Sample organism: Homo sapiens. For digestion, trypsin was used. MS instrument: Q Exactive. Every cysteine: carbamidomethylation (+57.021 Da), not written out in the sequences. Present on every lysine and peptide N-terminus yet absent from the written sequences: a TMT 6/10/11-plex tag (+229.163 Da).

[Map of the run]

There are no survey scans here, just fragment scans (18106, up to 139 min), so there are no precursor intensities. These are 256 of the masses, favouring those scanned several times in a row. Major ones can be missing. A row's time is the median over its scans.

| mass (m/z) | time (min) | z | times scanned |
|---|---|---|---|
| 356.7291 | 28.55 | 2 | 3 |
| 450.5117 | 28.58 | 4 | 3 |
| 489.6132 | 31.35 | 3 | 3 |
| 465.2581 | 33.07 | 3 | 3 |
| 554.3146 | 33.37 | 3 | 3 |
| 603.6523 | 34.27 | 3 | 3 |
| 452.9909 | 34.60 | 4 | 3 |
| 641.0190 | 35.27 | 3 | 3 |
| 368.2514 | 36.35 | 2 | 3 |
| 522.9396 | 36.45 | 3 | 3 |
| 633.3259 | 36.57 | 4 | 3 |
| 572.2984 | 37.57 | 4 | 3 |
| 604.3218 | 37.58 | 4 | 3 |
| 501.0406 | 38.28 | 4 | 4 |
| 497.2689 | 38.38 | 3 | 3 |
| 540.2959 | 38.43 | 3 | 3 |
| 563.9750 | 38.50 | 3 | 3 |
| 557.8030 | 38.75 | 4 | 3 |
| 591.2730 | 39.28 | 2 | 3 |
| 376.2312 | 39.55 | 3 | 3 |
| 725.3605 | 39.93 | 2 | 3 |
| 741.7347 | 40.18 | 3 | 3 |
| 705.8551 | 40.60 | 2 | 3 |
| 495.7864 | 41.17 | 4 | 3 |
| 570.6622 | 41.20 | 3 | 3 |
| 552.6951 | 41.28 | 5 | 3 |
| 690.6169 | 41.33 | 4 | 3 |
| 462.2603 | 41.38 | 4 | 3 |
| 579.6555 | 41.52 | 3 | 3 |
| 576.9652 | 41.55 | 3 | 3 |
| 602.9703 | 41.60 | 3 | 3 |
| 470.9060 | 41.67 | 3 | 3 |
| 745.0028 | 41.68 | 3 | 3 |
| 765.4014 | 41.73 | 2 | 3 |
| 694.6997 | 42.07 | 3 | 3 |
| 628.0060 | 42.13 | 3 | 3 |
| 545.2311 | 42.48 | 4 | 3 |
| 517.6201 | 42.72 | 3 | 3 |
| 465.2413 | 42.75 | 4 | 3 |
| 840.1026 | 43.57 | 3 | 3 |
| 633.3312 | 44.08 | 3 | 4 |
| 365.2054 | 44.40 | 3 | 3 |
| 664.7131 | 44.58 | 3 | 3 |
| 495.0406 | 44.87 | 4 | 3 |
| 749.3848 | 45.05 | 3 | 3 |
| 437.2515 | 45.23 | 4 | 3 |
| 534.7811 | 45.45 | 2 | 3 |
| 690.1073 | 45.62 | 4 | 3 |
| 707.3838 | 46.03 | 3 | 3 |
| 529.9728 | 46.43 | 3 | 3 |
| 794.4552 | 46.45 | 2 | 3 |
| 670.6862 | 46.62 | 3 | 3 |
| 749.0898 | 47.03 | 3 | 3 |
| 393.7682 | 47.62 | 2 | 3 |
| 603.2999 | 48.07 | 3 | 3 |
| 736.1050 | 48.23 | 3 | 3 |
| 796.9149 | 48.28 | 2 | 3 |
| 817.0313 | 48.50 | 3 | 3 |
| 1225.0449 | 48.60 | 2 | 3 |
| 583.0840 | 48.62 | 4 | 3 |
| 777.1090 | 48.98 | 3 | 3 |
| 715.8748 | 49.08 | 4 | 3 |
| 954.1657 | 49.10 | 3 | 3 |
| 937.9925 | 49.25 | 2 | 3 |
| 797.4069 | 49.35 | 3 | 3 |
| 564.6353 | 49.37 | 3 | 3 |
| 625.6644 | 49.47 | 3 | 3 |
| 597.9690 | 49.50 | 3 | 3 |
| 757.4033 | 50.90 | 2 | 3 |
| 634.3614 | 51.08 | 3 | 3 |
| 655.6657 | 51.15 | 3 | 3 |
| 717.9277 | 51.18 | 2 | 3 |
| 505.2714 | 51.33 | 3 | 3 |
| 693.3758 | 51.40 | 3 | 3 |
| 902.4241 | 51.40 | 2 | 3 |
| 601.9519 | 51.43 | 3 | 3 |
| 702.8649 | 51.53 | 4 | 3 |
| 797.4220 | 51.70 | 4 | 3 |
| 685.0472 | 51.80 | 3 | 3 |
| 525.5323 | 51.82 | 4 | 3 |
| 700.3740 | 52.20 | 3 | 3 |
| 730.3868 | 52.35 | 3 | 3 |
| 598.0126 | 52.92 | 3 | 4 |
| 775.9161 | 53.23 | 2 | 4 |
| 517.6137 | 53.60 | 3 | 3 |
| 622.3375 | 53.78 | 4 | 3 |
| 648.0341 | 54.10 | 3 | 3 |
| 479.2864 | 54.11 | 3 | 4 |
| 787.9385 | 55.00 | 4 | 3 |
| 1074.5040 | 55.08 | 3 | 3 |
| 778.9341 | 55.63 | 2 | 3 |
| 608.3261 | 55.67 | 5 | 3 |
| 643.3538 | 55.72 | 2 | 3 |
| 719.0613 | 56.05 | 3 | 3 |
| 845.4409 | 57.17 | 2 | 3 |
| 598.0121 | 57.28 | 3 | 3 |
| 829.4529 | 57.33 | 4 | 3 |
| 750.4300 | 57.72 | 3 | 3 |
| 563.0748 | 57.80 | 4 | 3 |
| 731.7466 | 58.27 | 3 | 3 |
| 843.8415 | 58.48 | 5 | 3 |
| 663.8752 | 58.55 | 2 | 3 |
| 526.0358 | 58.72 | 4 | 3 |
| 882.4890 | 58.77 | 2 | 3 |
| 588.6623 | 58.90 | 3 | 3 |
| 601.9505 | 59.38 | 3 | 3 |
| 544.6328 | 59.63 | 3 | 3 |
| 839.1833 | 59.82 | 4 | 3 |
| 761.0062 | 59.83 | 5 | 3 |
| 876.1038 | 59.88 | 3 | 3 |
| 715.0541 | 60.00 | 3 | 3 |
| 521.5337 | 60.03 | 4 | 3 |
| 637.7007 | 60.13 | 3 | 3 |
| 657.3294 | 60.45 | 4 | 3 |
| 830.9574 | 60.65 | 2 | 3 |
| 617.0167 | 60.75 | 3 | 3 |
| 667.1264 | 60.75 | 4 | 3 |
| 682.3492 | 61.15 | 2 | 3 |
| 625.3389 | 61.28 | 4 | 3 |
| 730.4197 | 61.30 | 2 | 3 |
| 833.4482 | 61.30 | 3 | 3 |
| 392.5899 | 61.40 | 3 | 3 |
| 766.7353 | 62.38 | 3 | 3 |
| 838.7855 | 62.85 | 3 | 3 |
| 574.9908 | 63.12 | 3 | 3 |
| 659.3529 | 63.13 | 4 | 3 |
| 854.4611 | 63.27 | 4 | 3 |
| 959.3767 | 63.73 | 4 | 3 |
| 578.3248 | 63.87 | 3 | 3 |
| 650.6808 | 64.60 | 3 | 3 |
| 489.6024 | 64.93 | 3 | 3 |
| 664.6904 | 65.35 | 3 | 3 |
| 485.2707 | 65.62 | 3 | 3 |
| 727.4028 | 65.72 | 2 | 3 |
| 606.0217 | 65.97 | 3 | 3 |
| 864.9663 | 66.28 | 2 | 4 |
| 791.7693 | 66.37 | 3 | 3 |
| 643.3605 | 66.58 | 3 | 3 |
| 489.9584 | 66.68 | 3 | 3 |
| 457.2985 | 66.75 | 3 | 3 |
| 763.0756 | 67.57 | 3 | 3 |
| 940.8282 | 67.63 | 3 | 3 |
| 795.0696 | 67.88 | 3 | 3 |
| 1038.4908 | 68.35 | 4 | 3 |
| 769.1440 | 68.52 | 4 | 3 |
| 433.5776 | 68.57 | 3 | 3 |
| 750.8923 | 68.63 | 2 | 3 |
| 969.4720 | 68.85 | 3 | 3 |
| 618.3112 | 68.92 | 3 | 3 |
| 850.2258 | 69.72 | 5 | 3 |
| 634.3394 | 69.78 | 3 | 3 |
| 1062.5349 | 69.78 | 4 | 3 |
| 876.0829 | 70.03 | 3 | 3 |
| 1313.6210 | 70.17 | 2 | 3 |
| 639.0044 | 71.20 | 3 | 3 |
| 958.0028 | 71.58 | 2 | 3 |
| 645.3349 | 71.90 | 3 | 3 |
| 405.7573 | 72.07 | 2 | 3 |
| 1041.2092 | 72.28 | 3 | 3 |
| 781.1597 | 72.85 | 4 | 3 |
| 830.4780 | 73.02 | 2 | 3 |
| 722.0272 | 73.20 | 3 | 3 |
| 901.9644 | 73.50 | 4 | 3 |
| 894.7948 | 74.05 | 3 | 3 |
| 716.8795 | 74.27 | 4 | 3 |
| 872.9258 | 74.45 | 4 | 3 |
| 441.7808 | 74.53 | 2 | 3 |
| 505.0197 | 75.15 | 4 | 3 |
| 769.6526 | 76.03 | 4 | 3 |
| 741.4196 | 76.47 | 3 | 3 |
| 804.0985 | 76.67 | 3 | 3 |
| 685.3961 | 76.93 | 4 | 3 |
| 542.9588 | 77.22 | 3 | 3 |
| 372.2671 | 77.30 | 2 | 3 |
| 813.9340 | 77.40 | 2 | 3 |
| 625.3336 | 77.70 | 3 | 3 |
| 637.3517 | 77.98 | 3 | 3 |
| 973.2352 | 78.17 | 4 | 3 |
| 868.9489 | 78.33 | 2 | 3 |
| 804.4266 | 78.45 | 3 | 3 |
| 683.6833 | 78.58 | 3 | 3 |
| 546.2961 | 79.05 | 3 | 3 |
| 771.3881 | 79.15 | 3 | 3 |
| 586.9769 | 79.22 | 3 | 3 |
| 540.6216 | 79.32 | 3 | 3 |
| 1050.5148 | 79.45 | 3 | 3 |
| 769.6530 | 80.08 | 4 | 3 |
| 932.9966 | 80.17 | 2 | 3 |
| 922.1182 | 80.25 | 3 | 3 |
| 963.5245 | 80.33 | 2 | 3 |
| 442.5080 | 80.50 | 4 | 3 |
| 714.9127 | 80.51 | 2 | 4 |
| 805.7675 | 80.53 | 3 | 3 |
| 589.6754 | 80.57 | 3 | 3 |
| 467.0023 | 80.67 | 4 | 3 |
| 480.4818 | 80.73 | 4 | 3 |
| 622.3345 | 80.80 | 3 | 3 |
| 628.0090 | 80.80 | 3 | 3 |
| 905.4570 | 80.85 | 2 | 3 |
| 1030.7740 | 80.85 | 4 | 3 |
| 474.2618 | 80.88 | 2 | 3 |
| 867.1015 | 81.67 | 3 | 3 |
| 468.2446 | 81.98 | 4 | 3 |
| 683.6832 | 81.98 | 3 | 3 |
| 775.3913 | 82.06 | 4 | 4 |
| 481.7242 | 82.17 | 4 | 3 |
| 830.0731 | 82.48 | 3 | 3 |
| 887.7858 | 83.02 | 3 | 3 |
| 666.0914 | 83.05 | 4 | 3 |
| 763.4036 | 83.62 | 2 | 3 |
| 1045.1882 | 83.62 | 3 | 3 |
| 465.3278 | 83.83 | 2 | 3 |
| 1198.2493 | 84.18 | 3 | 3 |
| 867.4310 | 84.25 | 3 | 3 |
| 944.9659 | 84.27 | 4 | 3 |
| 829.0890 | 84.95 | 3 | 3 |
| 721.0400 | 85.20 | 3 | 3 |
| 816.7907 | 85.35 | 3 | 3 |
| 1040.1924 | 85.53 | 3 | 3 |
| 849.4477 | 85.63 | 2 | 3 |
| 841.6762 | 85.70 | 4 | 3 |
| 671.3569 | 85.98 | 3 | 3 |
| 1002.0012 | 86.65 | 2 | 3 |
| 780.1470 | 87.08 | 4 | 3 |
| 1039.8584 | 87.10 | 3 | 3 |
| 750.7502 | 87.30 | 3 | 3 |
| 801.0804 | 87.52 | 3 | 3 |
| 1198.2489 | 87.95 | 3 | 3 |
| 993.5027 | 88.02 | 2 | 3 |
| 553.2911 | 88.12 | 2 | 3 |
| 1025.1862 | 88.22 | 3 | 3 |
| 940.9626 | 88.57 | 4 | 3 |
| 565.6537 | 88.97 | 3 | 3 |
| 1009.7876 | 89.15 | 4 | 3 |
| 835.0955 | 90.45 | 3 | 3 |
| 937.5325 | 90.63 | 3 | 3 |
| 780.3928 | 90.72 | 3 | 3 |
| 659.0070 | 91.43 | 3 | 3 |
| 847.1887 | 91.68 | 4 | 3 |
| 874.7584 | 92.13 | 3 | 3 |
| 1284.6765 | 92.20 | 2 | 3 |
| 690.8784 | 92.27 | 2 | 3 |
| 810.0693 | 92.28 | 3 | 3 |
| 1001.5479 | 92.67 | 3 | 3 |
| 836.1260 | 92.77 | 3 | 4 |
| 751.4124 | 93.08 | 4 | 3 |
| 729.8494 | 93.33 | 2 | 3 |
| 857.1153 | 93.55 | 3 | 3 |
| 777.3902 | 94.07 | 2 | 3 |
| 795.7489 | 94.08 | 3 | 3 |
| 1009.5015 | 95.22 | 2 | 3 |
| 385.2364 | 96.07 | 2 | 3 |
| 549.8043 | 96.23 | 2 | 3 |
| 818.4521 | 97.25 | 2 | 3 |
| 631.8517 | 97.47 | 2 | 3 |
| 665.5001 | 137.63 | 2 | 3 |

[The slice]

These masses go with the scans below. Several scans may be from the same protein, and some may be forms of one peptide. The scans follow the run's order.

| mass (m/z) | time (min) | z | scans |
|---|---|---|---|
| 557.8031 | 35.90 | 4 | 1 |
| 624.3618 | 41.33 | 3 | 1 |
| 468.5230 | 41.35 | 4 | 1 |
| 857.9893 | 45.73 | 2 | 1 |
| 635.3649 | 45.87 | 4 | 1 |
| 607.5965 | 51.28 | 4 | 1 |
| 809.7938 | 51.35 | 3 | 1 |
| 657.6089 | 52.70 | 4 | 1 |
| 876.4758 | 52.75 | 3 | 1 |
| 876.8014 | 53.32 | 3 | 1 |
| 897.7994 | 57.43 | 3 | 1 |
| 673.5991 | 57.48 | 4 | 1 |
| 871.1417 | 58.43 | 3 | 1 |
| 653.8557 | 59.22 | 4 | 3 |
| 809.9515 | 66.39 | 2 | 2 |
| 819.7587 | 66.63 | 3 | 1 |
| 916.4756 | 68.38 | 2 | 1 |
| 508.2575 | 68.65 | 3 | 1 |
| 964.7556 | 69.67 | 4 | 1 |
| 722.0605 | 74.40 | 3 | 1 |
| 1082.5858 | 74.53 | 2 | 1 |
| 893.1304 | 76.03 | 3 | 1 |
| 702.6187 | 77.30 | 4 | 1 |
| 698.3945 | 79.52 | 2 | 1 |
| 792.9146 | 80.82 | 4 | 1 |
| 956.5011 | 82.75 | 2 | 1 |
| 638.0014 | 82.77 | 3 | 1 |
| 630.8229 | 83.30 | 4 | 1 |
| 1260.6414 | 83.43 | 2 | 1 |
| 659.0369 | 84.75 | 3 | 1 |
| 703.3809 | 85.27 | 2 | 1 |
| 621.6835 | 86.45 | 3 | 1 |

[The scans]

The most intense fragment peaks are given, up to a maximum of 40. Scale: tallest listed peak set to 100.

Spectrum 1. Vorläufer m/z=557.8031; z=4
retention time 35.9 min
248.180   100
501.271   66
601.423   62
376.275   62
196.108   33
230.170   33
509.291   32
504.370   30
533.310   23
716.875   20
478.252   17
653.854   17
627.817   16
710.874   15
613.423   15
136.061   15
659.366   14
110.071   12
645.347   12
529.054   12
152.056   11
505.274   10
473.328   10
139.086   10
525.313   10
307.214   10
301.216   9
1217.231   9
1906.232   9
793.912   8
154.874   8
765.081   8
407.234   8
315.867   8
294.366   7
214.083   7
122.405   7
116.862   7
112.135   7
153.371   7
What it could be: not identified

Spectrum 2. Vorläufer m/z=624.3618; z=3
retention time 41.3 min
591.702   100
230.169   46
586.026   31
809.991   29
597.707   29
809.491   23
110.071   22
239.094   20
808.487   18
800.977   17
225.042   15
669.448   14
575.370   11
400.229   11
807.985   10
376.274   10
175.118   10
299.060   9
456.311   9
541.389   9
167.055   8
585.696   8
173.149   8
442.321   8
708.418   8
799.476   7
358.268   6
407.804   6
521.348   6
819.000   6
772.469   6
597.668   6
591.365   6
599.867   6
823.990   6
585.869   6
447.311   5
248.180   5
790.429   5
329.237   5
What it could be: {"RKVS[+79.9663]SAEGAAK": 0.85, "RKVSS[+79.9663]AEGAAK": 0.05}
The fragments leave the site open.
Protein: Non-histone chromosomal protein HMG-14 (HMGN1, P05114)
Annotation (top candidate): cleaved tag = 230.169; y1 = 376.274; y2 = 447.311; b4-H3PO4++ = 456.311; y4 = 575.370; prec-H3PO4+++ = 591.702; b7-H3PO4++ = 599.867

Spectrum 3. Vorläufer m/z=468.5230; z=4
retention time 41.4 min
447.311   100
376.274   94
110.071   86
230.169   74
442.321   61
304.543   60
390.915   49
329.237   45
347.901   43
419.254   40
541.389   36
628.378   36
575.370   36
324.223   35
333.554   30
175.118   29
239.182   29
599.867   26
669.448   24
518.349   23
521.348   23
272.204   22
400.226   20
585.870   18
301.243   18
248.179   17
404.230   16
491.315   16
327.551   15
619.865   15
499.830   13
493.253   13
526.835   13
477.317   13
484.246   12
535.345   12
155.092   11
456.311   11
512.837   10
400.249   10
The same neutral mass as scan 2, in a different charge state and at about the same time. Shared peaks include scan 2's y1, y2 and y4.
What it could be: {"RKVS[+79.9663]SAEGAAK": 0.90, "RKVSS[+79.9663]AEGAAK": 0.05}
The fragments leave the site open.
Protein: Non-histone chromosomal protein HMG-14 (HMGN1, P05114)
Annotation (top candidate): cleaved tag = 230.169; y1 = 376.274; y2 = 447.311; b4-H3PO4++ = 456.311; b5-H3PO4++ = 499.830; y3 = 518.349; b6-H3PO4++ = 535.345; y4 = 575.370; b7-H3PO4++ = 599.867; b8-H3PO4++ = 628.378

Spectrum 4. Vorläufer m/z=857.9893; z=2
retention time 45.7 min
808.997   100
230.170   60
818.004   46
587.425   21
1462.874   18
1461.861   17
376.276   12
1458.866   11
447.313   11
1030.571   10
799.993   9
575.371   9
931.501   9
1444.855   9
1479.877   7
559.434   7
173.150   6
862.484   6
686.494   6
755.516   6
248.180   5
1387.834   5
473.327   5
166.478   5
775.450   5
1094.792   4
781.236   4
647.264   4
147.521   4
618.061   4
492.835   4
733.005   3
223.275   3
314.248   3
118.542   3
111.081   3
Relative to scan 3, this peptide measures about 156.10 Da lighter. Shared peaks include that scan's y1, y2 and y4.
What it could be: {"KVS[+79.9663]SAEGAAK": 0.95}
Protein: Non-histone chromosomal protein HMG-14 (HMGN1, P05114)
Annotation: cleaved tag = 230.170; y1 = 376.276; y2 = 447.313; a1 = 559.434; y4 = 575.371; b1 = 587.425; b2 = 686.494; b3-H3PO4 = 755.516; y6 = 775.450; prec-H3PO4++ = 808.997; y7 = 862.484; y8-H3PO4 = 931.501; y9-H3PO4 = 1030.571

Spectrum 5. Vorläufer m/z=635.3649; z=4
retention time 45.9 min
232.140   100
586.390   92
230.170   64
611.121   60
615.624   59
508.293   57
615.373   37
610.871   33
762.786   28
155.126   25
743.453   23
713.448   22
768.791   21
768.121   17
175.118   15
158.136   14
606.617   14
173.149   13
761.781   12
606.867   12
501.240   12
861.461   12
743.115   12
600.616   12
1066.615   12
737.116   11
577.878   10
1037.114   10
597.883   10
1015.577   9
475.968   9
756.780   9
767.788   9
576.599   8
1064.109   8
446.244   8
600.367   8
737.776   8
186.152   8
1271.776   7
What it could be: {"SEEKT[+79.9663]PIKKPGDGR": 0.90}
Protein: Double-stranded RNA-binding protein Staufen homolog 1 (STAU1, O95793)
Annotation: y1 = 175.118; cleaved tag = 230.170; y2 = 232.140; b2 = 446.244; y9+++ = 475.968; y5 = 501.240; b5-H3PO4++ = 508.293; prec-H3PO4++++ = 610.871; prec-H3PO4++++ isotope = 611.121; y9++ = 713.448; b5-H3PO4 = 1015.577

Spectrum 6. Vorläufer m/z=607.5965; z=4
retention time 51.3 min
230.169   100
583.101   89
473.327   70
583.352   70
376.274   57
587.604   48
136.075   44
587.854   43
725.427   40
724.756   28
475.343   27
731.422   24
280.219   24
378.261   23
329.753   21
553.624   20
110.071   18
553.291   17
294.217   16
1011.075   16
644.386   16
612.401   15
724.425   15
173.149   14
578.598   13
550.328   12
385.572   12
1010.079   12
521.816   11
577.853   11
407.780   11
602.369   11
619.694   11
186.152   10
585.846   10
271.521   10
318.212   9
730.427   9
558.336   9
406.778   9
What it could be: {"KVS[+79.9663]SAEGAAKEEPK": 0.90, "KVSS[+79.9663]AEGAAKEEPK": 0.05}
The fragments leave the site open.
Protein: Non-histone chromosomal protein HMG-14 (HMGN1, P05114)
Annotation (top candidate): cleaved tag = 230.169; b1++ = 294.217; y1 = 376.274; b3-H3PO4++ = 378.261; y2 = 473.327; b6-H3PO4++ = 521.816; b7-H3PO4++ = 550.328; prec-H3PO4++++ = 583.101; prec-H3PO4++++ isotope = 583.352; b8-H3PO4++ = 585.846; y3 = 602.369; y8++ = 644.386

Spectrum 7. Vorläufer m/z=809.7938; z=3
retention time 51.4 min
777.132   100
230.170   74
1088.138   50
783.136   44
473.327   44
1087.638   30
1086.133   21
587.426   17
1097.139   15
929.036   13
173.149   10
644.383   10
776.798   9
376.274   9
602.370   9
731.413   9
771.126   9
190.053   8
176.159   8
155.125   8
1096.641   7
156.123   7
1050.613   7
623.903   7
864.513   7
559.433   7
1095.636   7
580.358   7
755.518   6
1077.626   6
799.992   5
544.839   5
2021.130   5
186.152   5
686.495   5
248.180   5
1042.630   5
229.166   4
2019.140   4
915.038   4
The same neutral mass as scan 6, in a different charge state and at about the same time. The peaks in common include scan 6's y1, y2, y3 and y8++.
What it could be: {"KVS[+79.9663]SAEGAAKEEPK": 0.75, "KVSS[+79.9663]AEGAAKEEPK": 0.25}
The fragments leave the site open.
Protein: Non-histone chromosomal protein HMG-14 (HMGN1, P05114)
Annotation (top candidate): cleaved tag = 230.170; y1 = 376.274; y2 = 473.327; y5++ = 544.839; a1 = 559.433; y6++ = 580.358; b1 = 587.426; y3 = 602.370; y8++ = 644.383; b2 = 686.495; y4 = 731.413; b3-H3PO4 = 755.518; prec-H3PO4+++ = 777.132; b10-H3PO4++ = 799.992; b11-H3PO4++ = 864.513; b12-H3PO4++ = 929.036; b6-H3PO4 = 1042.630

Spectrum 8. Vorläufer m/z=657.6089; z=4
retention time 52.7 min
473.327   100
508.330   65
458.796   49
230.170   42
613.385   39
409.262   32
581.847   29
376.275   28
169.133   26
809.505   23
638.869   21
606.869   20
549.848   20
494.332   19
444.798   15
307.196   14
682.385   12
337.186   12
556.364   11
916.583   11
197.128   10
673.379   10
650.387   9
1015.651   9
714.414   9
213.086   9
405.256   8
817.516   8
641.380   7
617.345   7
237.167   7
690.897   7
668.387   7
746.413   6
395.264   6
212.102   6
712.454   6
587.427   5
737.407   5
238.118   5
What it could be: {"KTEVVM[+15.9949]NSQQTPVGT[+79.9663]PK": 0.99}
Protein: Paralemmin-1 (PALM, O75781)
Annotation: internal PV-CO = 169.133; internal PV = 197.128; cleaved tag = 230.170; y2++ = 237.167; y4-H3PO4++ = 307.196; y1 = 376.275; y6-H3PO4++ = 405.256; b3++ = 409.262; b4++ = 458.796; y2 = 473.327; b5++ = 508.330; y3-H3PO4 = 556.364; b6++ = 581.847; b1 = 587.427; y4-H3PO4 = 613.385; b7++ = 638.869; b8-H2O++ = 673.379; b8++ = 682.385; y5-H3PO4 = 712.454; b9-H2O++ = 737.407; b9++ = 746.413; y6-H3PO4 = 809.505; b3 = 817.516; b4 = 916.583; b5 = 1015.651

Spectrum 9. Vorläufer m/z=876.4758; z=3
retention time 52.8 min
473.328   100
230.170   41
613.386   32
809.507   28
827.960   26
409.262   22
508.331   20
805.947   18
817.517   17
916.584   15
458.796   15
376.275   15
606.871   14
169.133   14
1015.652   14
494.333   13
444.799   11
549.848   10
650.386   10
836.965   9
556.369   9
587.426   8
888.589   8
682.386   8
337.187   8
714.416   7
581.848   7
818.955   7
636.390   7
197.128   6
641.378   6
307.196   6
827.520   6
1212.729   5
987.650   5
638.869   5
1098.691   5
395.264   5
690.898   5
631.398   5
The same neutral mass as scan 8, at another charge and at about the same time. The peaks in common include scan 8's b4++, b5, b5++, b6++, b7++, b8++, y1 and y2.
What it could be: {"KTEVVM[+15.9949]NSQQTPVGT[+79.9663]PK": 0.70, "KTEVVM[+15.9949]NSQQT[+79.9663]PVGTPK": 0.25}
The fragments leave the site open.
Protein: Paralemmin-1 (PALM, O75781)
Annotation (top candidate): internal PV-CO = 169.133; internal PV = 197.128; cleaved tag = 230.170; y4-H3PO4++ = 307.196; y1 = 376.275; b3++ = 409.262; b4++ = 458.796; y2 = 473.328; b5++ = 508.331; y3-H3PO4 = 556.369; b6++ = 581.848; b1 = 587.426; y4-H3PO4 = 613.386; b7++ = 638.869; b8++ = 682.386; y6-H3PO4 = 809.507; b3 = 817.517; a4 = 888.589; b4 = 916.584; b5 = 1015.652; b6-CH4SO = 1098.691; b7-CH4SO = 1212.729

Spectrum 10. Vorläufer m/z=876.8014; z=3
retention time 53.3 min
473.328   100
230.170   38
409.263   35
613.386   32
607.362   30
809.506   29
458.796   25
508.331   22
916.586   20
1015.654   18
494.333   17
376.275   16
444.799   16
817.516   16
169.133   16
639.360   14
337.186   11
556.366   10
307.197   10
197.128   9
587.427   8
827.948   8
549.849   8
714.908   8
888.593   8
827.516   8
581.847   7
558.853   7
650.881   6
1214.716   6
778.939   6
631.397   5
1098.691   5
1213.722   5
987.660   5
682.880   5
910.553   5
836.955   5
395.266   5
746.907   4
What it could be: {"KTEVVM[+15.9949]NSQQTPVGT[+79.9663]PK with an M+1 precursor": 0.65, "KTEVVM[+15.9949]NSQQT[+79.9663]PVGTPK with an M+1 precursor": 0.20, "KTEVVM[+15.9949]N[+0.9840]S[+79.9663]QQTPVGTPK": 0.10}
Protein: Paralemmin-1 (PALM, O75781)
Annotation (top candidate): internal PV-CO = 169.133; internal PV = 197.128; cleaved tag = 230.170; y4-H3PO4++ = 307.197; y1 = 376.275; b3++ = 409.263; b4++ = 458.796; y2 = 473.328; b5++ = 508.331; y3-H3PO4 = 556.366; b6++ = 581.847; b1 = 587.427; y4-H3PO4 = 613.386; y6-H3PO4 = 809.506; b3 = 817.516; a4 = 888.593; y7-H3PO4 = 910.553; b4 = 916.586; a5 = 987.660; b5 = 1015.654; b6-CH4SO = 1098.691

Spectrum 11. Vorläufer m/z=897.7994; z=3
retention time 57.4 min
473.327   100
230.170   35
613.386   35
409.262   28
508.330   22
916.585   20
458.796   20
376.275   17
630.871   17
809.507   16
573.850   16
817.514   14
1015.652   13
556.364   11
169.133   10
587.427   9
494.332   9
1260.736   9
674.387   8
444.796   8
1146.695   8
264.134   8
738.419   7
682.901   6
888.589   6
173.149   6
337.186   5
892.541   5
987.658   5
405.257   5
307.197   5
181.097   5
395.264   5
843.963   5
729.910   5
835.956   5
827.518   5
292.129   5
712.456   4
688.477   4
Against scan 8, this peptide measures about 63.97 Da heavier. Recurring here: that scan's b3, b3++, b4, b4++, b5, b5++, y1 and y2.
What it could be: {"KTEVVMNSQQT[+79.9663]PVGT[+79.9663]PK": 0.99}
Protein: Paralemmin-1 (PALM, O75781)
Annotation: cleaved tag = 230.170; y4-H3PO4++ = 307.197; y1 = 376.275; y6-H3PO4++ = 405.257; b3++ = 409.262; b4++ = 458.796; y2 = 473.327; b5++ = 508.330; y3-H3PO4 = 556.364; b6++ = 573.850; b1 = 587.427; y4-H3PO4 = 613.386; b7++ = 630.871; b8++ = 674.387; b2 = 688.477; y5-H3PO4 = 712.456; b9-NH3++ = 729.910; b9++ = 738.419; y6-H3PO4 = 809.507; b3 = 817.514; b11-H3PO4++ = 843.963; a4 = 888.589; b4 = 916.585; a5 = 987.658; b5 = 1015.652; b6 = 1146.695; b7 = 1260.736

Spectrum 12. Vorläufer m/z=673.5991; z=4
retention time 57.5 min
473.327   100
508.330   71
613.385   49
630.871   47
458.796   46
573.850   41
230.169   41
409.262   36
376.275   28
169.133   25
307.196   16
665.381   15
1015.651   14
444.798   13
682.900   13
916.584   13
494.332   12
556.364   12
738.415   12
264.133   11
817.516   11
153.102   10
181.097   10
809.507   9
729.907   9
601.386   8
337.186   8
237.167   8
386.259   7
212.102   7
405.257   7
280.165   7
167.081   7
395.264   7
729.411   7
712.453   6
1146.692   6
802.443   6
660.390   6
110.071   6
Same neutral mass as scan 11, at another charge and at about the same time. Recurring here: that scan's b5, b5++, b6, b6++, b7++, b9++, y1 and y2.
What it could be: {"KTEVVMNSQQT[+79.9663]PVGT[+79.9663]PK": 0.90, "KTEVVMNS[+79.9663]QQTPVGT[+79.9663]PK": 0.10}
The fragments leave the site open.
Protein: Paralemmin-1 (PALM, O75781)
Annotation (top candidate): cleaved tag = 230.169; y2++ = 237.167; y4-H3PO4++ = 307.196; y1 = 376.275; y6-H3PO4++ = 405.257; b3++ = 409.262; b4++ = 458.796; y2 = 473.327; b5++ = 508.330; y3-H3PO4 = 556.364; b6++ = 573.850; y4-H3PO4 = 613.385; b7++ = 630.871; b8-H2O++ = 665.381; y5-H3PO4 = 712.453; b9-H2O++ = 729.411; b9-NH3++ = 729.907; b9++ = 738.415; b10++ = 802.443; y6-H3PO4 = 809.507; b3 = 817.516; b4 = 916.584; b5 = 1015.651; b6 = 1146.692

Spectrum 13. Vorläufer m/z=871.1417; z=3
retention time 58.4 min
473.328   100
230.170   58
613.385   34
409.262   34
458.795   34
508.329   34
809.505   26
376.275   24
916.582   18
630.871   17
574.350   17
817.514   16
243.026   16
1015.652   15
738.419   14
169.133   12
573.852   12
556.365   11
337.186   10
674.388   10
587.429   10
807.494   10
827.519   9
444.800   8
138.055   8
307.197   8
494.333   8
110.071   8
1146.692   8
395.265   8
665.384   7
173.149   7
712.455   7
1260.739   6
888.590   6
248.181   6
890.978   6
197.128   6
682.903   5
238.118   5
Relative to scan 12, the neutral mass is about 79.96 Da lighter. Recurring here: scan 12's b5, b5++, b6, b6++, b7++, b9++, y1 and y2.
What it could be: {"KTEVVMNSQQTPVGT[+79.9663]PK": 0.99}
Protein: Paralemmin-1 (PALM, O75781)
Annotation: internal PV-CO = 169.133; internal PV = 197.128; cleaved tag = 230.170; y4-H3PO4++ = 307.197; y1 = 376.275; b3++ = 409.262; b4++ = 458.795; y2 = 473.328; b5++ = 508.329; y3-H3PO4 = 556.365; b6++ = 573.852; b1 = 587.429; y4-H3PO4 = 613.385; b7++ = 630.871; b8-H2O++ = 665.384; b8++ = 674.388; y5-H3PO4 = 712.455; b9++ = 738.419; y6-H3PO4 = 809.505; b3 = 817.514; a4 = 888.590; b4 = 916.582; b5 = 1015.652; b6 = 1146.692; b7 = 1260.739

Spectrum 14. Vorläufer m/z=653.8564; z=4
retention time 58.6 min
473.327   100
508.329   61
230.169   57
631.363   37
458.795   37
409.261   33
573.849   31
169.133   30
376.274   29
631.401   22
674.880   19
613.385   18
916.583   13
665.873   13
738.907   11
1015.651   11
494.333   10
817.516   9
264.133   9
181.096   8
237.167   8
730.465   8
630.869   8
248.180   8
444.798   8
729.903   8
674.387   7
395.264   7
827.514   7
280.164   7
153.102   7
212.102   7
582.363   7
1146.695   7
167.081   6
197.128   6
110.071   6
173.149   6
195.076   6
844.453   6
Against scan 13, this peptide measures about 0.99 Da heavier. Recurring here: that scan's b4, b4++, b5, b5++, b6, b6++, y1 and y2. Moved by the same mass, divided by the ion's charge: scan 13's b7++ to 631.363, b8++ to 674.880, b9++ to 738.907.
What it could be: {"KTEVVMN[+0.9840]SQQT[+79.9663]PVGTPK": 0.80, "KTEVVMNSQ[+0.9840]QT[+79.9663]PVGTPK": 0.05, "something else": 0.15}
Protein: Paralemmin-1 (PALM, O75781)
Annotation (top candidate): internal PV-CO = 169.133; internal PV = 197.128; cleaved tag = 230.169; y2++ = 237.167; y1 = 376.274; b3++ = 409.261; b4++ = 458.795; y2 = 473.327; b5++ = 508.329; b6++ = 573.849; y4-H2O = 613.385; b7++ = 631.363; y4 = 631.401; b8-H2O++ = 665.873; b8++ = 674.880; b9-H2O++ = 729.903; y5 = 730.465; b9++ = 738.907; b3 = 817.516; y6 = 827.514; b11-H3PO4++ = 844.453; b4 = 916.583; b5 = 1015.651; b6 = 1146.695

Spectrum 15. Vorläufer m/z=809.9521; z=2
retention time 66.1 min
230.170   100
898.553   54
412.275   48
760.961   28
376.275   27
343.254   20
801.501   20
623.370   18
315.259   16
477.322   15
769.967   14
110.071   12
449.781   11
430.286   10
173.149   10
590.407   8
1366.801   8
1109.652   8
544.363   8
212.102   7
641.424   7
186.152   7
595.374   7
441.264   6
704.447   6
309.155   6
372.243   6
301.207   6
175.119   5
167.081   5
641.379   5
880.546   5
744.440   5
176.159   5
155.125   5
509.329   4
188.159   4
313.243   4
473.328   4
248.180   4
What it could be: {"LS[+79.9663]PNPPNLTK": 0.99}
Protein: SWI/SNF-related matrix-associated actin-dependent regulator of chromatin subfamily A member 4 (SMARCA4, P51532)
Annotation: internal PN = 212.102; cleaved tag = 230.170; internal PNP = 309.155; a1 = 315.259; b1 = 343.254; y1 = 376.275; b2-H3PO4 = 412.275; y6-NH3++ = 441.264; y6++ = 449.781; y2 = 477.322; b3-H3PO4 = 509.329; y3 = 590.407; b4-H3PO4 = 623.370; y4 = 704.447; prec-H3PO4++ = 760.961; y5 = 801.501; y6-H2O = 880.546; y6 = 898.553; y8 = 1109.652

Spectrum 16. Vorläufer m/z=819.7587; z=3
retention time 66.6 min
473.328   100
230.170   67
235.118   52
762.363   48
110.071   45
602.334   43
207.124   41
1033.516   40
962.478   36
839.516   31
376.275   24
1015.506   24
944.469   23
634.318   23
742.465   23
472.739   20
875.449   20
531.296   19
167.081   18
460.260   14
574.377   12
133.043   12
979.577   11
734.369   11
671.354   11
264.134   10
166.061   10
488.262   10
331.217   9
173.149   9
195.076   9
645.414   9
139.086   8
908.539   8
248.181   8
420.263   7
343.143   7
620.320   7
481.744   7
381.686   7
What it could be: {"TEAACLSAPHLAS[+79.9663]PPATPK": 0.99}
Protein: Transcription factor Gibbin (AHDC1, Q5TGY3)
Annotation: immonium H = 110.071; immonium C(cam) = 133.043; internal PH-CO = 207.124; cleaved tag = 230.170; internal PH = 235.118; b1 = 331.217; y1 = 376.275; y6++ = 420.263; b2 = 460.260; y2 = 473.328; b3 = 531.296; y3 = 574.377; b4 = 602.334; b10++ = 634.318; y4 = 645.414; a5 = 734.369; y5 = 742.465; b5 = 762.363; y6 = 839.516; b6 = 875.449; y7-H3PO4 = 908.539; b7-H2O = 944.469; b7 = 962.478; y8-H3PO4 = 979.577; b8-H2O = 1015.506; b8 = 1033.516

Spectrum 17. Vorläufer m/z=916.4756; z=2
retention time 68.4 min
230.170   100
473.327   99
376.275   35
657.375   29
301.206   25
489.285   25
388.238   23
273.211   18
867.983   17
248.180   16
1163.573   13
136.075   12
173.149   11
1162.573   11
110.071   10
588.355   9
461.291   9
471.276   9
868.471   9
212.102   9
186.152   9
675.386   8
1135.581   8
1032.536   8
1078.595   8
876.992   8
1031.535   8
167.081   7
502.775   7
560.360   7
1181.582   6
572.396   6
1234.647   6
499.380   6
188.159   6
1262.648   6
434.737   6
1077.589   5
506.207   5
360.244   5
What it could be: {"ASTVS[+79.9663]PGGYMVPK": 0.99}
Protein: Transcription factor Gibbin (AHDC1, Q5TGY3)
Annotation: immonium Y = 136.075; internal PGG = 212.102; cleaved tag = 230.170; a1 = 273.211; b1 = 301.206; a2 = 360.244; y1 = 376.275; b2 = 388.238; a3 = 461.291; b3-H2O = 471.276; y2 = 473.327; b3 = 489.285; internal PGGYM = 506.207; a4 = 560.360; y3 = 572.396; b4 = 588.355; b5-H3PO4 = 657.375; b8-H3PO4 = 868.471; b9-H3PO4 = 1031.535; b9-H3PO4 isotope = 1032.536; y8 = 1077.589; b10-H3PO4 = 1162.573; b10-H3PO4 isotope = 1163.573

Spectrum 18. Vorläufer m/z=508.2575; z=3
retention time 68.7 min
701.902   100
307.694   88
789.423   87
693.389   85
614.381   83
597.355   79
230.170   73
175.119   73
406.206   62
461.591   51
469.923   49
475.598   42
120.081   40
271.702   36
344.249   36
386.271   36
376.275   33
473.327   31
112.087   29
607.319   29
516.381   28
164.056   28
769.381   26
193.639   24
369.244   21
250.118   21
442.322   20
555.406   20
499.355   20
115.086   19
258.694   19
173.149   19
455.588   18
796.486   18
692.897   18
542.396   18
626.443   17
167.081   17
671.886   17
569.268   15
What it could be: no peptide assigned

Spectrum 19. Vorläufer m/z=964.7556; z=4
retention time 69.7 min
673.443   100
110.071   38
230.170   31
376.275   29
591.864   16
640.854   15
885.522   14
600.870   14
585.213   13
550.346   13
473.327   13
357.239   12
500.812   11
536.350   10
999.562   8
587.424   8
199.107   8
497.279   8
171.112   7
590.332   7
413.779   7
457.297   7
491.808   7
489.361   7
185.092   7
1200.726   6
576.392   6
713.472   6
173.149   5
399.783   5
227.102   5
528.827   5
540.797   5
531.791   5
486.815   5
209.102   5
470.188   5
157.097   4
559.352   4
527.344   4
What it could be: {"KGS[+79.9663]LSSVTPSPTPENEDLHAATVNPDPSLK": 0.90}
Protein: Isoform 2 of Amyloid beta precursor protein binding family B member 2 (APBB2, Q92870-2)
Annotation: immonium H = 110.071; internal PS-CO = 157.097; internal TP-CO = 171.112; internal PS = 185.092; internal TP = 199.107; internal HA = 209.102; internal PE = 227.102; cleaved tag = 230.170; b3-H3PO4++ = 357.239; y1 = 376.275; b4-H3PO4++ = 413.779; b5-H3PO4++ = 457.297; internal PENE = 470.188; y2 = 489.361; b5-H2O++ = 497.279; b6-H3PO4++ = 500.812; b6-H2O++ = 540.797; b7-H3PO4++ = 550.346; y3 = 576.392; internal PENED = 585.213; b1 = 587.424; b7-H2O++ = 590.332; b8-H3PO4++ = 600.870; b8-H2O++ = 640.854; y4 = 673.443; b3-H3PO4 = 713.472; y6 = 885.522; y7 = 999.562; b8-H3PO4 = 1200.726

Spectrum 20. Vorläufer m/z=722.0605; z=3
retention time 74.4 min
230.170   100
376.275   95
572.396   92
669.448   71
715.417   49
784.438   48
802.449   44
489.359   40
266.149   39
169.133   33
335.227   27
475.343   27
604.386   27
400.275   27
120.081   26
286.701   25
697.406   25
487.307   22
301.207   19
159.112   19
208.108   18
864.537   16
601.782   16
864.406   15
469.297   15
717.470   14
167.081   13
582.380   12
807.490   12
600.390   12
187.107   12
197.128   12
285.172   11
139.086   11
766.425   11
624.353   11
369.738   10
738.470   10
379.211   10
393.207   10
What it could be: {"AVSLDSPVSVGSS[+79.9663]PPVK": 0.90}
Protein: Nuclear receptor coactivator 3 (NCOA3, Q9Y6Q9)
Annotation: internal VS-CO = 159.112; internal PV-CO = 169.133; internal VS = 187.107; internal PV = 197.128; cleaved tag = 230.170; y3++ = 286.701; b1 = 301.207; y4++ = 335.227; y5-H3PO4++ = 369.738; y1 = 376.275; b2 = 400.275; b3-H2O = 469.297; y2 = 475.343; b3 = 487.307; y3 = 572.396; b4-H2O = 582.380; b4 = 600.390; y4 = 669.448; b5-H2O = 697.406; b5 = 715.417; y5-H3PO4 = 738.470; b6-H2O = 784.438; b6 = 802.449

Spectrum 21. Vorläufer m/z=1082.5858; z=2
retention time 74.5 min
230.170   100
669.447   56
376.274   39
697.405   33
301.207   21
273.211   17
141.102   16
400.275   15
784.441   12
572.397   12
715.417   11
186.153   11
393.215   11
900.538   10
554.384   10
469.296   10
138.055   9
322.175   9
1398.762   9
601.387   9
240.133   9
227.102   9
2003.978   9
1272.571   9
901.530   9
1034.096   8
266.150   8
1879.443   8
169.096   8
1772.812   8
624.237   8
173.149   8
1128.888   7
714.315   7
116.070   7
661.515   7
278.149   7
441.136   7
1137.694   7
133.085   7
Same neutral mass as scan 20, at another charge and at about the same time. A modification may sit on another residue here, which would move the fragments between the two sites. Shared peaks include scan 20's b1, b2, b5, y1, y3 and y4.
What it could be: {"AVSLDS[+79.9663]PVSVGSSPPVK": 0.80, "AVS[+79.9663]LDSPVSVGSSPPVK": 0.15}
The fragments leave the site open.
Protein: Nuclear receptor coactivator 3 (NCOA3, Q9Y6Q9)
Annotation (top candidate): cleaved tag = 230.170; a1 = 273.211; b1 = 301.207; y1 = 376.274; b2 = 400.275; b3-H2O = 469.296; y3-H2O = 554.384; y3 = 572.397; y4 = 669.447; b5-H2O = 697.405; b5 = 715.417; b6-H3PO4 = 784.441; y7 = 900.538

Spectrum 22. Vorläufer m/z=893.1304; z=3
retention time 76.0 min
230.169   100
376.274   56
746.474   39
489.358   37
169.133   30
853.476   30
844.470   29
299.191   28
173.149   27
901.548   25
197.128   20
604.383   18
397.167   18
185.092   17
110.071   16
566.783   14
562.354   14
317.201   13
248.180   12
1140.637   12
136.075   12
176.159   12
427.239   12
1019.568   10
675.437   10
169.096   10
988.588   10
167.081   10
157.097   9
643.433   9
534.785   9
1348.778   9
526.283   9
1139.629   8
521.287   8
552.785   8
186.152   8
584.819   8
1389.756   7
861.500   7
What it could be: {"RSLSM[+15.9949]DS[+79.9663]QVPVYSPSIDLK with an M+1 precursor": 0.45, "RSLS[+79.9663]M[+15.9949]DSQVPVYSPSIDLK with an M+1 precursor": 0.15, "RS[+79.9663]LSM[+15.9949]DSQVPVYSPSIDLK with an M+1 precursor": 0.10, "RSLSM[+15.9949]DSQVPVY[+79.9663]SPSIDLK with an M+1 precursor": 0.05, "something else": 0.25}
The fragments leave the site open.
Protein: Zinc finger and BTB domain-containing protein 21 (ZBTB21, Q9ULJ3), if the peptide is right
Annotation (top candidate): immonium Y = 136.075; cleaved tag = 230.169; y1 = 376.274; y2 = 489.358; internal PSIDL = 526.283; b8-H3PO4++ = 566.783; y3 = 604.383; y6 = 901.548; y7 = 988.588

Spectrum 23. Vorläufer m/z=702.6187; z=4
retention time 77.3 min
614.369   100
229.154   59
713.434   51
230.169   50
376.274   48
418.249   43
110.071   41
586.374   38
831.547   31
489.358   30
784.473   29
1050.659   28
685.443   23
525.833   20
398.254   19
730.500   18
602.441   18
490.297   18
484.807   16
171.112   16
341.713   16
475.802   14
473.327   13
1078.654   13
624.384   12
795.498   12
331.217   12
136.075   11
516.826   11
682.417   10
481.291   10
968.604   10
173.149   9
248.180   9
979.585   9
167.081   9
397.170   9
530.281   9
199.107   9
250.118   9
What it could be: {"TSPVVAPTSEPS[+79.9663]S[+79.9663]PLHTQLLK": 0.40, "TSPVVAPTS[+79.9663]EPSS[+79.9663]PLHTQLLK": 0.30, "TSPVVAPT[+79.9663]SEPSS[+79.9663]PLHTQLLK": 0.25}
The fragments leave the site open.
Protein: SLIT-ROBO Rho GTPase-activating protein 2 (SRGAP2, O75044)
Annotation (top candidate): immonium H = 110.071; internal VA = 171.112; internal PT = 199.107; cleaved tag = 230.169; b1 = 331.217; y1 = 376.274; b2 = 418.249; y6-H2O++ = 475.802; y6++ = 484.807; y2 = 489.358; a4 = 586.374; y3 = 602.441; b4 = 614.369; y9-H3PO4++ = 624.384; a5 = 685.443; b5 = 713.434; y4 = 730.500; b6 = 784.473; y5 = 831.547; y6 = 968.604

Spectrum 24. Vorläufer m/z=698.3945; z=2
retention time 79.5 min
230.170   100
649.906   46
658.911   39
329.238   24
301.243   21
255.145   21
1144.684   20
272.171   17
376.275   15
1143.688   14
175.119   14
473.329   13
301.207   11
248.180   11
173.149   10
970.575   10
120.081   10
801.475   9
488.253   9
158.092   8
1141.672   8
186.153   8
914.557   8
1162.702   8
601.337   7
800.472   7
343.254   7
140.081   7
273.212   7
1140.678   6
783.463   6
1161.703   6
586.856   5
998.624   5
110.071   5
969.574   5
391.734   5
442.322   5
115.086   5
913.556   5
What it could be: {"VLSS[+79.9663]TTLLPR": 0.35, "VLS[+79.9663]STTLLPR": 0.30, "VLSST[+79.9663]TLLPR": 0.20, "VLSSTT[+79.9663]LLPR": 0.15}
The fragments leave the site open.
Protein: Paralemmin-1 (PALM, O75781)
Annotation (top candidate): y1-NH3 = 158.092; y1 = 175.119; cleaved tag = 230.170; y2-NH3 = 255.145; y2 = 272.171; a1 = 301.243; b1 = 329.238; b2 = 442.322; b6-H3PO4 = 800.472; b7-H3PO4 = 913.556; y9-H3PO4 = 969.574

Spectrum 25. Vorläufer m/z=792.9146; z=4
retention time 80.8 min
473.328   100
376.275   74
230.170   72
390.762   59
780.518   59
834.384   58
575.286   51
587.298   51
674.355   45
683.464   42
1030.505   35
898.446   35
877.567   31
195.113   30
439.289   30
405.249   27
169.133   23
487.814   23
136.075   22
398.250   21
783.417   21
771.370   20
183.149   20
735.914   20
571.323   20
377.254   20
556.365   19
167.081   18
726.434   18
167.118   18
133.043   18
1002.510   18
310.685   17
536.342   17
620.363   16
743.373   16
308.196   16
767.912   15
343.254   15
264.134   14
What it could be: {"ESEVCPVPTNS[+79.9663]PSPPPLPPPPPLPK": 0.45, "ESEVCPVPTNSPS[+79.9663]PPPLPPPPPLPK": 0.40, "ESEVCPVPT[+79.9663]NSPSPPPLPPPPPLPK": 0.05}
The fragments leave the site open.
Protein: Zinc finger and BTB domain-containing protein 21 (ZBTB21, Q9ULJ3)
Annotation (top candidate): immonium C(cam) = 133.043; internal PP-CO = 167.118; internal PP = 195.113; cleaved tag = 230.170; internal PPL = 308.196; y1 = 376.275; y5++ = 390.762; internal PPPL = 405.249; y6++ = 439.289; y2 = 473.328; y7++ = 487.814; y8++ = 536.342; b3 = 575.286; b4 = 674.355; y4 = 683.464; y5 = 780.518; b5 = 834.384; y6 = 877.567; a7 = 1002.510; b7 = 1030.505

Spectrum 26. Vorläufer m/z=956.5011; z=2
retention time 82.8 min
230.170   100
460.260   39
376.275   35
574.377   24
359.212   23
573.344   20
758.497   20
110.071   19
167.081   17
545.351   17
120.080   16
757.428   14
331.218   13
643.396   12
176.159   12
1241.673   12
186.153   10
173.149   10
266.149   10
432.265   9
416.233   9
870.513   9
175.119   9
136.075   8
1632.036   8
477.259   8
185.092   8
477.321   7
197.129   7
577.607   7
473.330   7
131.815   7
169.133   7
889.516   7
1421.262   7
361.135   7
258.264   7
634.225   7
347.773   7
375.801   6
What it could be: {"ETLPSIWDS[+79.9663]PTK": 0.99}
Protein: Dolichyl-phosphate beta-glucosyltransferase (ALG5, Q9Y673)
Annotation: internal PS-H2O = 167.081; internal PS = 185.092; cleaved tag = 230.170; a1 = 331.218; b1 = 359.212; y1 = 376.275; a2 = 432.265; b2 = 460.260; y2 = 477.321; a3 = 545.351; b3 = 573.344; y3 = 574.377; y4-H3PO4 = 643.396; b5 = 757.428; b6 = 870.513; y9-H3PO4 = 1241.673

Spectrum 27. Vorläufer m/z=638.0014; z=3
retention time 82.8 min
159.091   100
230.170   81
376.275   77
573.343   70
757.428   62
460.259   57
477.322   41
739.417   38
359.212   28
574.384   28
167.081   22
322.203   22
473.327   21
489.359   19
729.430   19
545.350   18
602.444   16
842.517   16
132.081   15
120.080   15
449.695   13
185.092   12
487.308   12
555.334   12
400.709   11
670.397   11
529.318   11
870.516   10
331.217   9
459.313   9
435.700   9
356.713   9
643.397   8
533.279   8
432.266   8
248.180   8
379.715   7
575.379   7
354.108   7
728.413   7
The same neutral mass as scan 26, in a different charge state and at about the same time. Shared peaks include scan 26's b1, b2, b3, b5, b6, y1 and y2.
What it could be: {"ETLPSIWDS[+79.9663]PTK": 0.99}
Protein: Dolichyl-phosphate beta-glucosyltransferase (ALG5, Q9Y673)
Annotation: immonium W = 159.091; internal PS-H2O = 167.081; internal PS = 185.092; cleaved tag = 230.170; y4-H3PO4++ = 322.203; a1 = 331.217; b1 = 359.212; y1 = 376.275; y5-H3PO4++ = 379.715; a2 = 432.266; y2-H2O = 459.313; b2 = 460.259; y2 = 477.322; a3 = 545.350; b3-H2O = 555.334; b3 = 573.343; y4-H3PO4 = 643.397; b4 = 670.397; a5 = 729.430; b5-H2O = 739.417; b5 = 757.428; a6 = 842.517; b6 = 870.516

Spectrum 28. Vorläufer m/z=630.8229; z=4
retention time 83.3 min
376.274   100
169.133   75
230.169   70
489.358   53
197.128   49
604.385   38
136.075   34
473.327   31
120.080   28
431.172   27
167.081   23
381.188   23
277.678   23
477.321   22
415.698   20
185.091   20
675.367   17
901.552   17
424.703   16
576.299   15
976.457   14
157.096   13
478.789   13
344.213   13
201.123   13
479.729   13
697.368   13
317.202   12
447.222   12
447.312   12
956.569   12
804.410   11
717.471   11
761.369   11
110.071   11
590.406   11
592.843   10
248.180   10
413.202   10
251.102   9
What it could be: {"SLS[+79.9663]M[+15.9949]DSQVPVYSPSIDLK": 0.85, "something else": 0.15}
Protein: Zinc finger and BTB domain-containing protein 21 (ZBTB21, Q9ULJ3)
Annotation: immonium Y = 136.075; cleaved tag = 230.169; b1 = 317.202; y1 = 376.274; internal PSID = 413.202; internal PVYS = 447.222; y2 = 489.358; y3 = 604.385; y4 = 717.471; b5-H3PO4 = 761.369; y6 = 901.552; b7-H3PO4 = 976.457

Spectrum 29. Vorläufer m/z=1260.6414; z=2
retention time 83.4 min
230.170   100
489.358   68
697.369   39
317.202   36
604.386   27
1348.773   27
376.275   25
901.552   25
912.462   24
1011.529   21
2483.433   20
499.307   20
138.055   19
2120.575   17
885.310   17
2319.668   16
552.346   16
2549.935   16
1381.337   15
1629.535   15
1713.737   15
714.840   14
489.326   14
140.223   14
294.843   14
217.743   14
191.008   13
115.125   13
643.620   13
The same neutral mass as scan 28, in a different charge state and at about the same time. Shared peaks include that scan's b1, y1, y2, y3 and y6.
What it could be: {"SLS[+79.9663]M[+15.9949]DSQVPVYSPSIDLK": 0.60, "SLSM[+15.9949]DSQVPVYS[+79.9663]PSIDLK": 0.20, "something else": 0.20}
The fragments leave the site open.
Protein: Zinc finger and BTB domain-containing protein 21 (ZBTB21, Q9ULJ3), if the peptide is right
Annotation (top candidate): cleaved tag = 230.170; b1 = 317.202; y1 = 376.275; y2 = 489.358; b3-H3PO4 = 499.307; y3 = 604.386; y6 = 901.552

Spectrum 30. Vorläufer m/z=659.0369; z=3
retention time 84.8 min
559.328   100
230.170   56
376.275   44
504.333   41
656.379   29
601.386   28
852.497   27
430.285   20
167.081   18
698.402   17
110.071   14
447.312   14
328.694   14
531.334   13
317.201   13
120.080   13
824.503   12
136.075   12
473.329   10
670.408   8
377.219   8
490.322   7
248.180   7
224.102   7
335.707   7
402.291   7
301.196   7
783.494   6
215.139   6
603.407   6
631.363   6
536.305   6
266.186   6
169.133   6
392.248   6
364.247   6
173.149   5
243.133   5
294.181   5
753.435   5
What it could be: {"SLEPPVLELS[+79.9663]PGAK": 0.99}
Protein: Lysine-specific demethylase 5A (KDM5A, P29375)
Annotation: internal LE-CO = 215.139; cleaved tag = 230.170; internal LE = 243.133; internal PPV = 294.181; y4++ = 301.196; b1 = 317.201; y5-H3PO4++ = 335.707; y1 = 376.275; y6-H3PO4++ = 392.248; a2 = 402.291; b2 = 430.285; y2 = 447.312; y3 = 504.333; a3 = 531.334; internal PPVLE = 536.305; b3 = 559.328; y4 = 601.386; b4 = 656.379; y5-H3PO4 = 670.408; b5 = 753.435; y6-H3PO4 = 783.494; a6 = 824.503; b6 = 852.497

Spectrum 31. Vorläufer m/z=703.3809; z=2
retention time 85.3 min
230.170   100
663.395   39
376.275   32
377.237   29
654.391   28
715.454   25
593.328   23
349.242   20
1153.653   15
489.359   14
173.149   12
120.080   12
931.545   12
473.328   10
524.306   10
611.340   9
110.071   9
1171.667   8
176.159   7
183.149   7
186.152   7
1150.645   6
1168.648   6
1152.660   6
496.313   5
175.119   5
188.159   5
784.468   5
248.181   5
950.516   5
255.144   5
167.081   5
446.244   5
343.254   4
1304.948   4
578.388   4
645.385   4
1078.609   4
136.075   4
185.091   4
What it could be: {"FFS[+79.9663]PELK": 0.99}
Protein: Zinc finger and BTB domain-containing protein 21 (ZBTB21, Q9ULJ3)
Annotation: immonium F = 120.080; cleaved tag = 230.170; a1 = 349.242; y1 = 376.275; b1 = 377.237; y2 = 489.359; a2 = 496.313; b2 = 524.306; b3-H3PO4 = 593.328; prec-H3PO4++ = 654.391; y4 = 715.454; y6-H3PO4 = 931.545

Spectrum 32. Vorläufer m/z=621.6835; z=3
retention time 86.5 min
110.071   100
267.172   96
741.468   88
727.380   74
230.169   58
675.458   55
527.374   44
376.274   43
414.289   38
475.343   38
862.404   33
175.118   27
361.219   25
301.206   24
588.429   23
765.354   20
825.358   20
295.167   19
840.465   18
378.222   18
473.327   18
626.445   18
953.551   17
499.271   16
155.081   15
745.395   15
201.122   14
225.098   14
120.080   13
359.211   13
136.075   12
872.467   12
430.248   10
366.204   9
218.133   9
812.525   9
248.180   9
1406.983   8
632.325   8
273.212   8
What it could be: {"EAS[+79.9663]IDILHSIVK": 0.99}
Protein: 26S proteasome non-ATPase regulatory subunit 11 (PSMD11, O00231)
Annotation: immonium H = 110.071; cleaved tag = 230.169; b1 = 359.211; y1 = 376.274; b2 = 430.248; y2 = 475.343; b3-H3PO4 = 499.271; y3 = 588.429; y4 = 675.458; b5-H3PO4 = 727.380; y5 = 812.525; b5 = 825.358; b6-H3PO4 = 840.465; b7-H3PO4 = 953.551

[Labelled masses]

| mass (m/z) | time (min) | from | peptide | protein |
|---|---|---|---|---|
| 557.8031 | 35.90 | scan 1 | unknown | - |
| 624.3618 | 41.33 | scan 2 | RKVS[+79.9663]SAEGAAK (site uncertain) | HMGN1 |
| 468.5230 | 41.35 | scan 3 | RKVS[+79.9663]SAEGAAK (site uncertain) | HMGN1 |
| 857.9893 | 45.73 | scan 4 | KVS[+79.9663]SAEGAAK | HMGN1 |
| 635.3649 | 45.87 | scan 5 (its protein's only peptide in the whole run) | SEEKT[+79.9663]PIKKPGDGR | STAU1 (rests on one peptide) |
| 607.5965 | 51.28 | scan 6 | KVS[+79.9663]SAEGAAKEEPK (site uncertain) | HMGN1 |
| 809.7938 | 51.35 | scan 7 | KVS[+79.9663]SAEGAAKEEPK (site uncertain) | HMGN1 |
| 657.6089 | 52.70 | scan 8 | KTEVVM[+15.9949]NSQQTPVGT[+79.9663]PK | PALM |
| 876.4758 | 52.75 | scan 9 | KTEVVM[+15.9949]NSQQTPVGT[+79.9663]PK (site uncertain) | PALM |
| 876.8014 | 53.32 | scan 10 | KTEVVM[+15.9949]NSQQTPVGT[+79.9663]PK with an M+1 precursor (modification uncertain) | PALM |
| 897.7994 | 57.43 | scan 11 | KTEVVMNSQQT[+79.9663]PVGT[+79.9663]PK | PALM |
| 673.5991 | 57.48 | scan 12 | KTEVVMNSQQT[+79.9663]PVGT[+79.9663]PK (site uncertain) | PALM |
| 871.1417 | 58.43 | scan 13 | KTEVVMNSQQTPVGT[+79.9663]PK | PALM |
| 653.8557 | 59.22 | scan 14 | KTEVVMN[+0.9840]SQQT[+79.9663]PVGTPK (uncertain) | PALM |
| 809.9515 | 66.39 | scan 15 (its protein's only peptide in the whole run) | LS[+79.9663]PNPPNLTK | SMARCA4 (rests on one peptide) |
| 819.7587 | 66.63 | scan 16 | TEAACLSAPHLAS[+79.9663]PPATPK | AHDC1 |
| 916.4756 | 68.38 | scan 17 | ASTVS[+79.9663]PGGYMVPK | AHDC1 |
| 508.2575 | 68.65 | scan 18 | unknown | - |
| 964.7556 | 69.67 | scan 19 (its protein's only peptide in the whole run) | KGS[+79.9663]LSSVTPSPTPENEDLHAATVNPDPSLK | APBB2 (rests on one peptide) |
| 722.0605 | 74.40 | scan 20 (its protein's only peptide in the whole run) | AVSLDSPVSVGSS[+79.9663]PPVK | NCOA3 (rests on one peptide) |
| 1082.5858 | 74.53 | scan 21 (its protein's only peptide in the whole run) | AVSLDS[+79.9663]PVSVGSSPPVK (site uncertain) | NCOA3 (rests on one peptide) |
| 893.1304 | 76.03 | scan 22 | RSLSM[+15.9949]DS[+79.9663]QVPVYSPSIDLK with an M+1 precursor (only a guess) | ZBTB21, if the peptide is right |
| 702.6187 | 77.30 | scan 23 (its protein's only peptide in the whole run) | TSPVVAPTSEPS[+79.9663]S[+79.9663]PLHTQLLK (site uncertain) | SRGAP2 (rests on one peptide) |
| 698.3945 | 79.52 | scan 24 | VLSS[+79.9663]TTLLPR (site uncertain) | PALM |
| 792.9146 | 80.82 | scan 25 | ESEVCPVPTNS[+79.9663]PSPPPLPPPPPLPK (site uncertain) | ZBTB21 |
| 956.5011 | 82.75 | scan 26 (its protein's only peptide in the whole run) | ETLPSIWDS[+79.9663]PTK | ALG5 (rests on one peptide) |
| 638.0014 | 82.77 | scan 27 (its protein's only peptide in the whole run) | ETLPSIWDS[+79.9663]PTK | ALG5 (rests on one peptide) |
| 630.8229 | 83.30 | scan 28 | SLS[+79.9663]M[+15.9949]DSQVPVYSPSIDLK | ZBTB21 |
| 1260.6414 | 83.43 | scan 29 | SLS[+79.9663]M[+15.9949]DSQVPVYSPSIDLK (uncertain) | ZBTB21, if the peptide is right |
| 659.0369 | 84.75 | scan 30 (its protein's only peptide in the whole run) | SLEPPVLELS[+79.9663]PGAK | KDM5A (rests on one peptide) |
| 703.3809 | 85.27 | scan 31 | FFS[+79.9663]PELK | ZBTB21 |
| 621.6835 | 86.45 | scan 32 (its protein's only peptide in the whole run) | EAS[+79.9663]IDILHSIVK | PSMD11 (rests on one peptide) |

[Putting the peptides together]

- Scans 2, 3, 4, 6 and 7: 3 peptides of Non-histone chromosomal protein HMG-14 (HMGN1, P05114). These scans cover residues 4-18 of its 100 residues.
- Scans 8, 9, 10, 11, 12, 13, 14 and 24: 2 peptides of Paralemmin-1 (PALM, O75781). These scans cover residues 131-147 and 187-196 of its 387 residues.
- Scans 16 and 17: 2 peptides of Transcription factor Gibbin (AHDC1, Q5TGY3). These scans cover residues 1060-1072 and 1495-1513 of its 1603 residues.
- Scans 25, 28 and 31: 3 peptides of Zinc finger and BTB domain-containing protein 21 (ZBTB21, Q9ULJ3). These scans cover residues 343-360, 757-763 and 971-995 of its 1066 residues. Scans 22 and 29 may belong here too.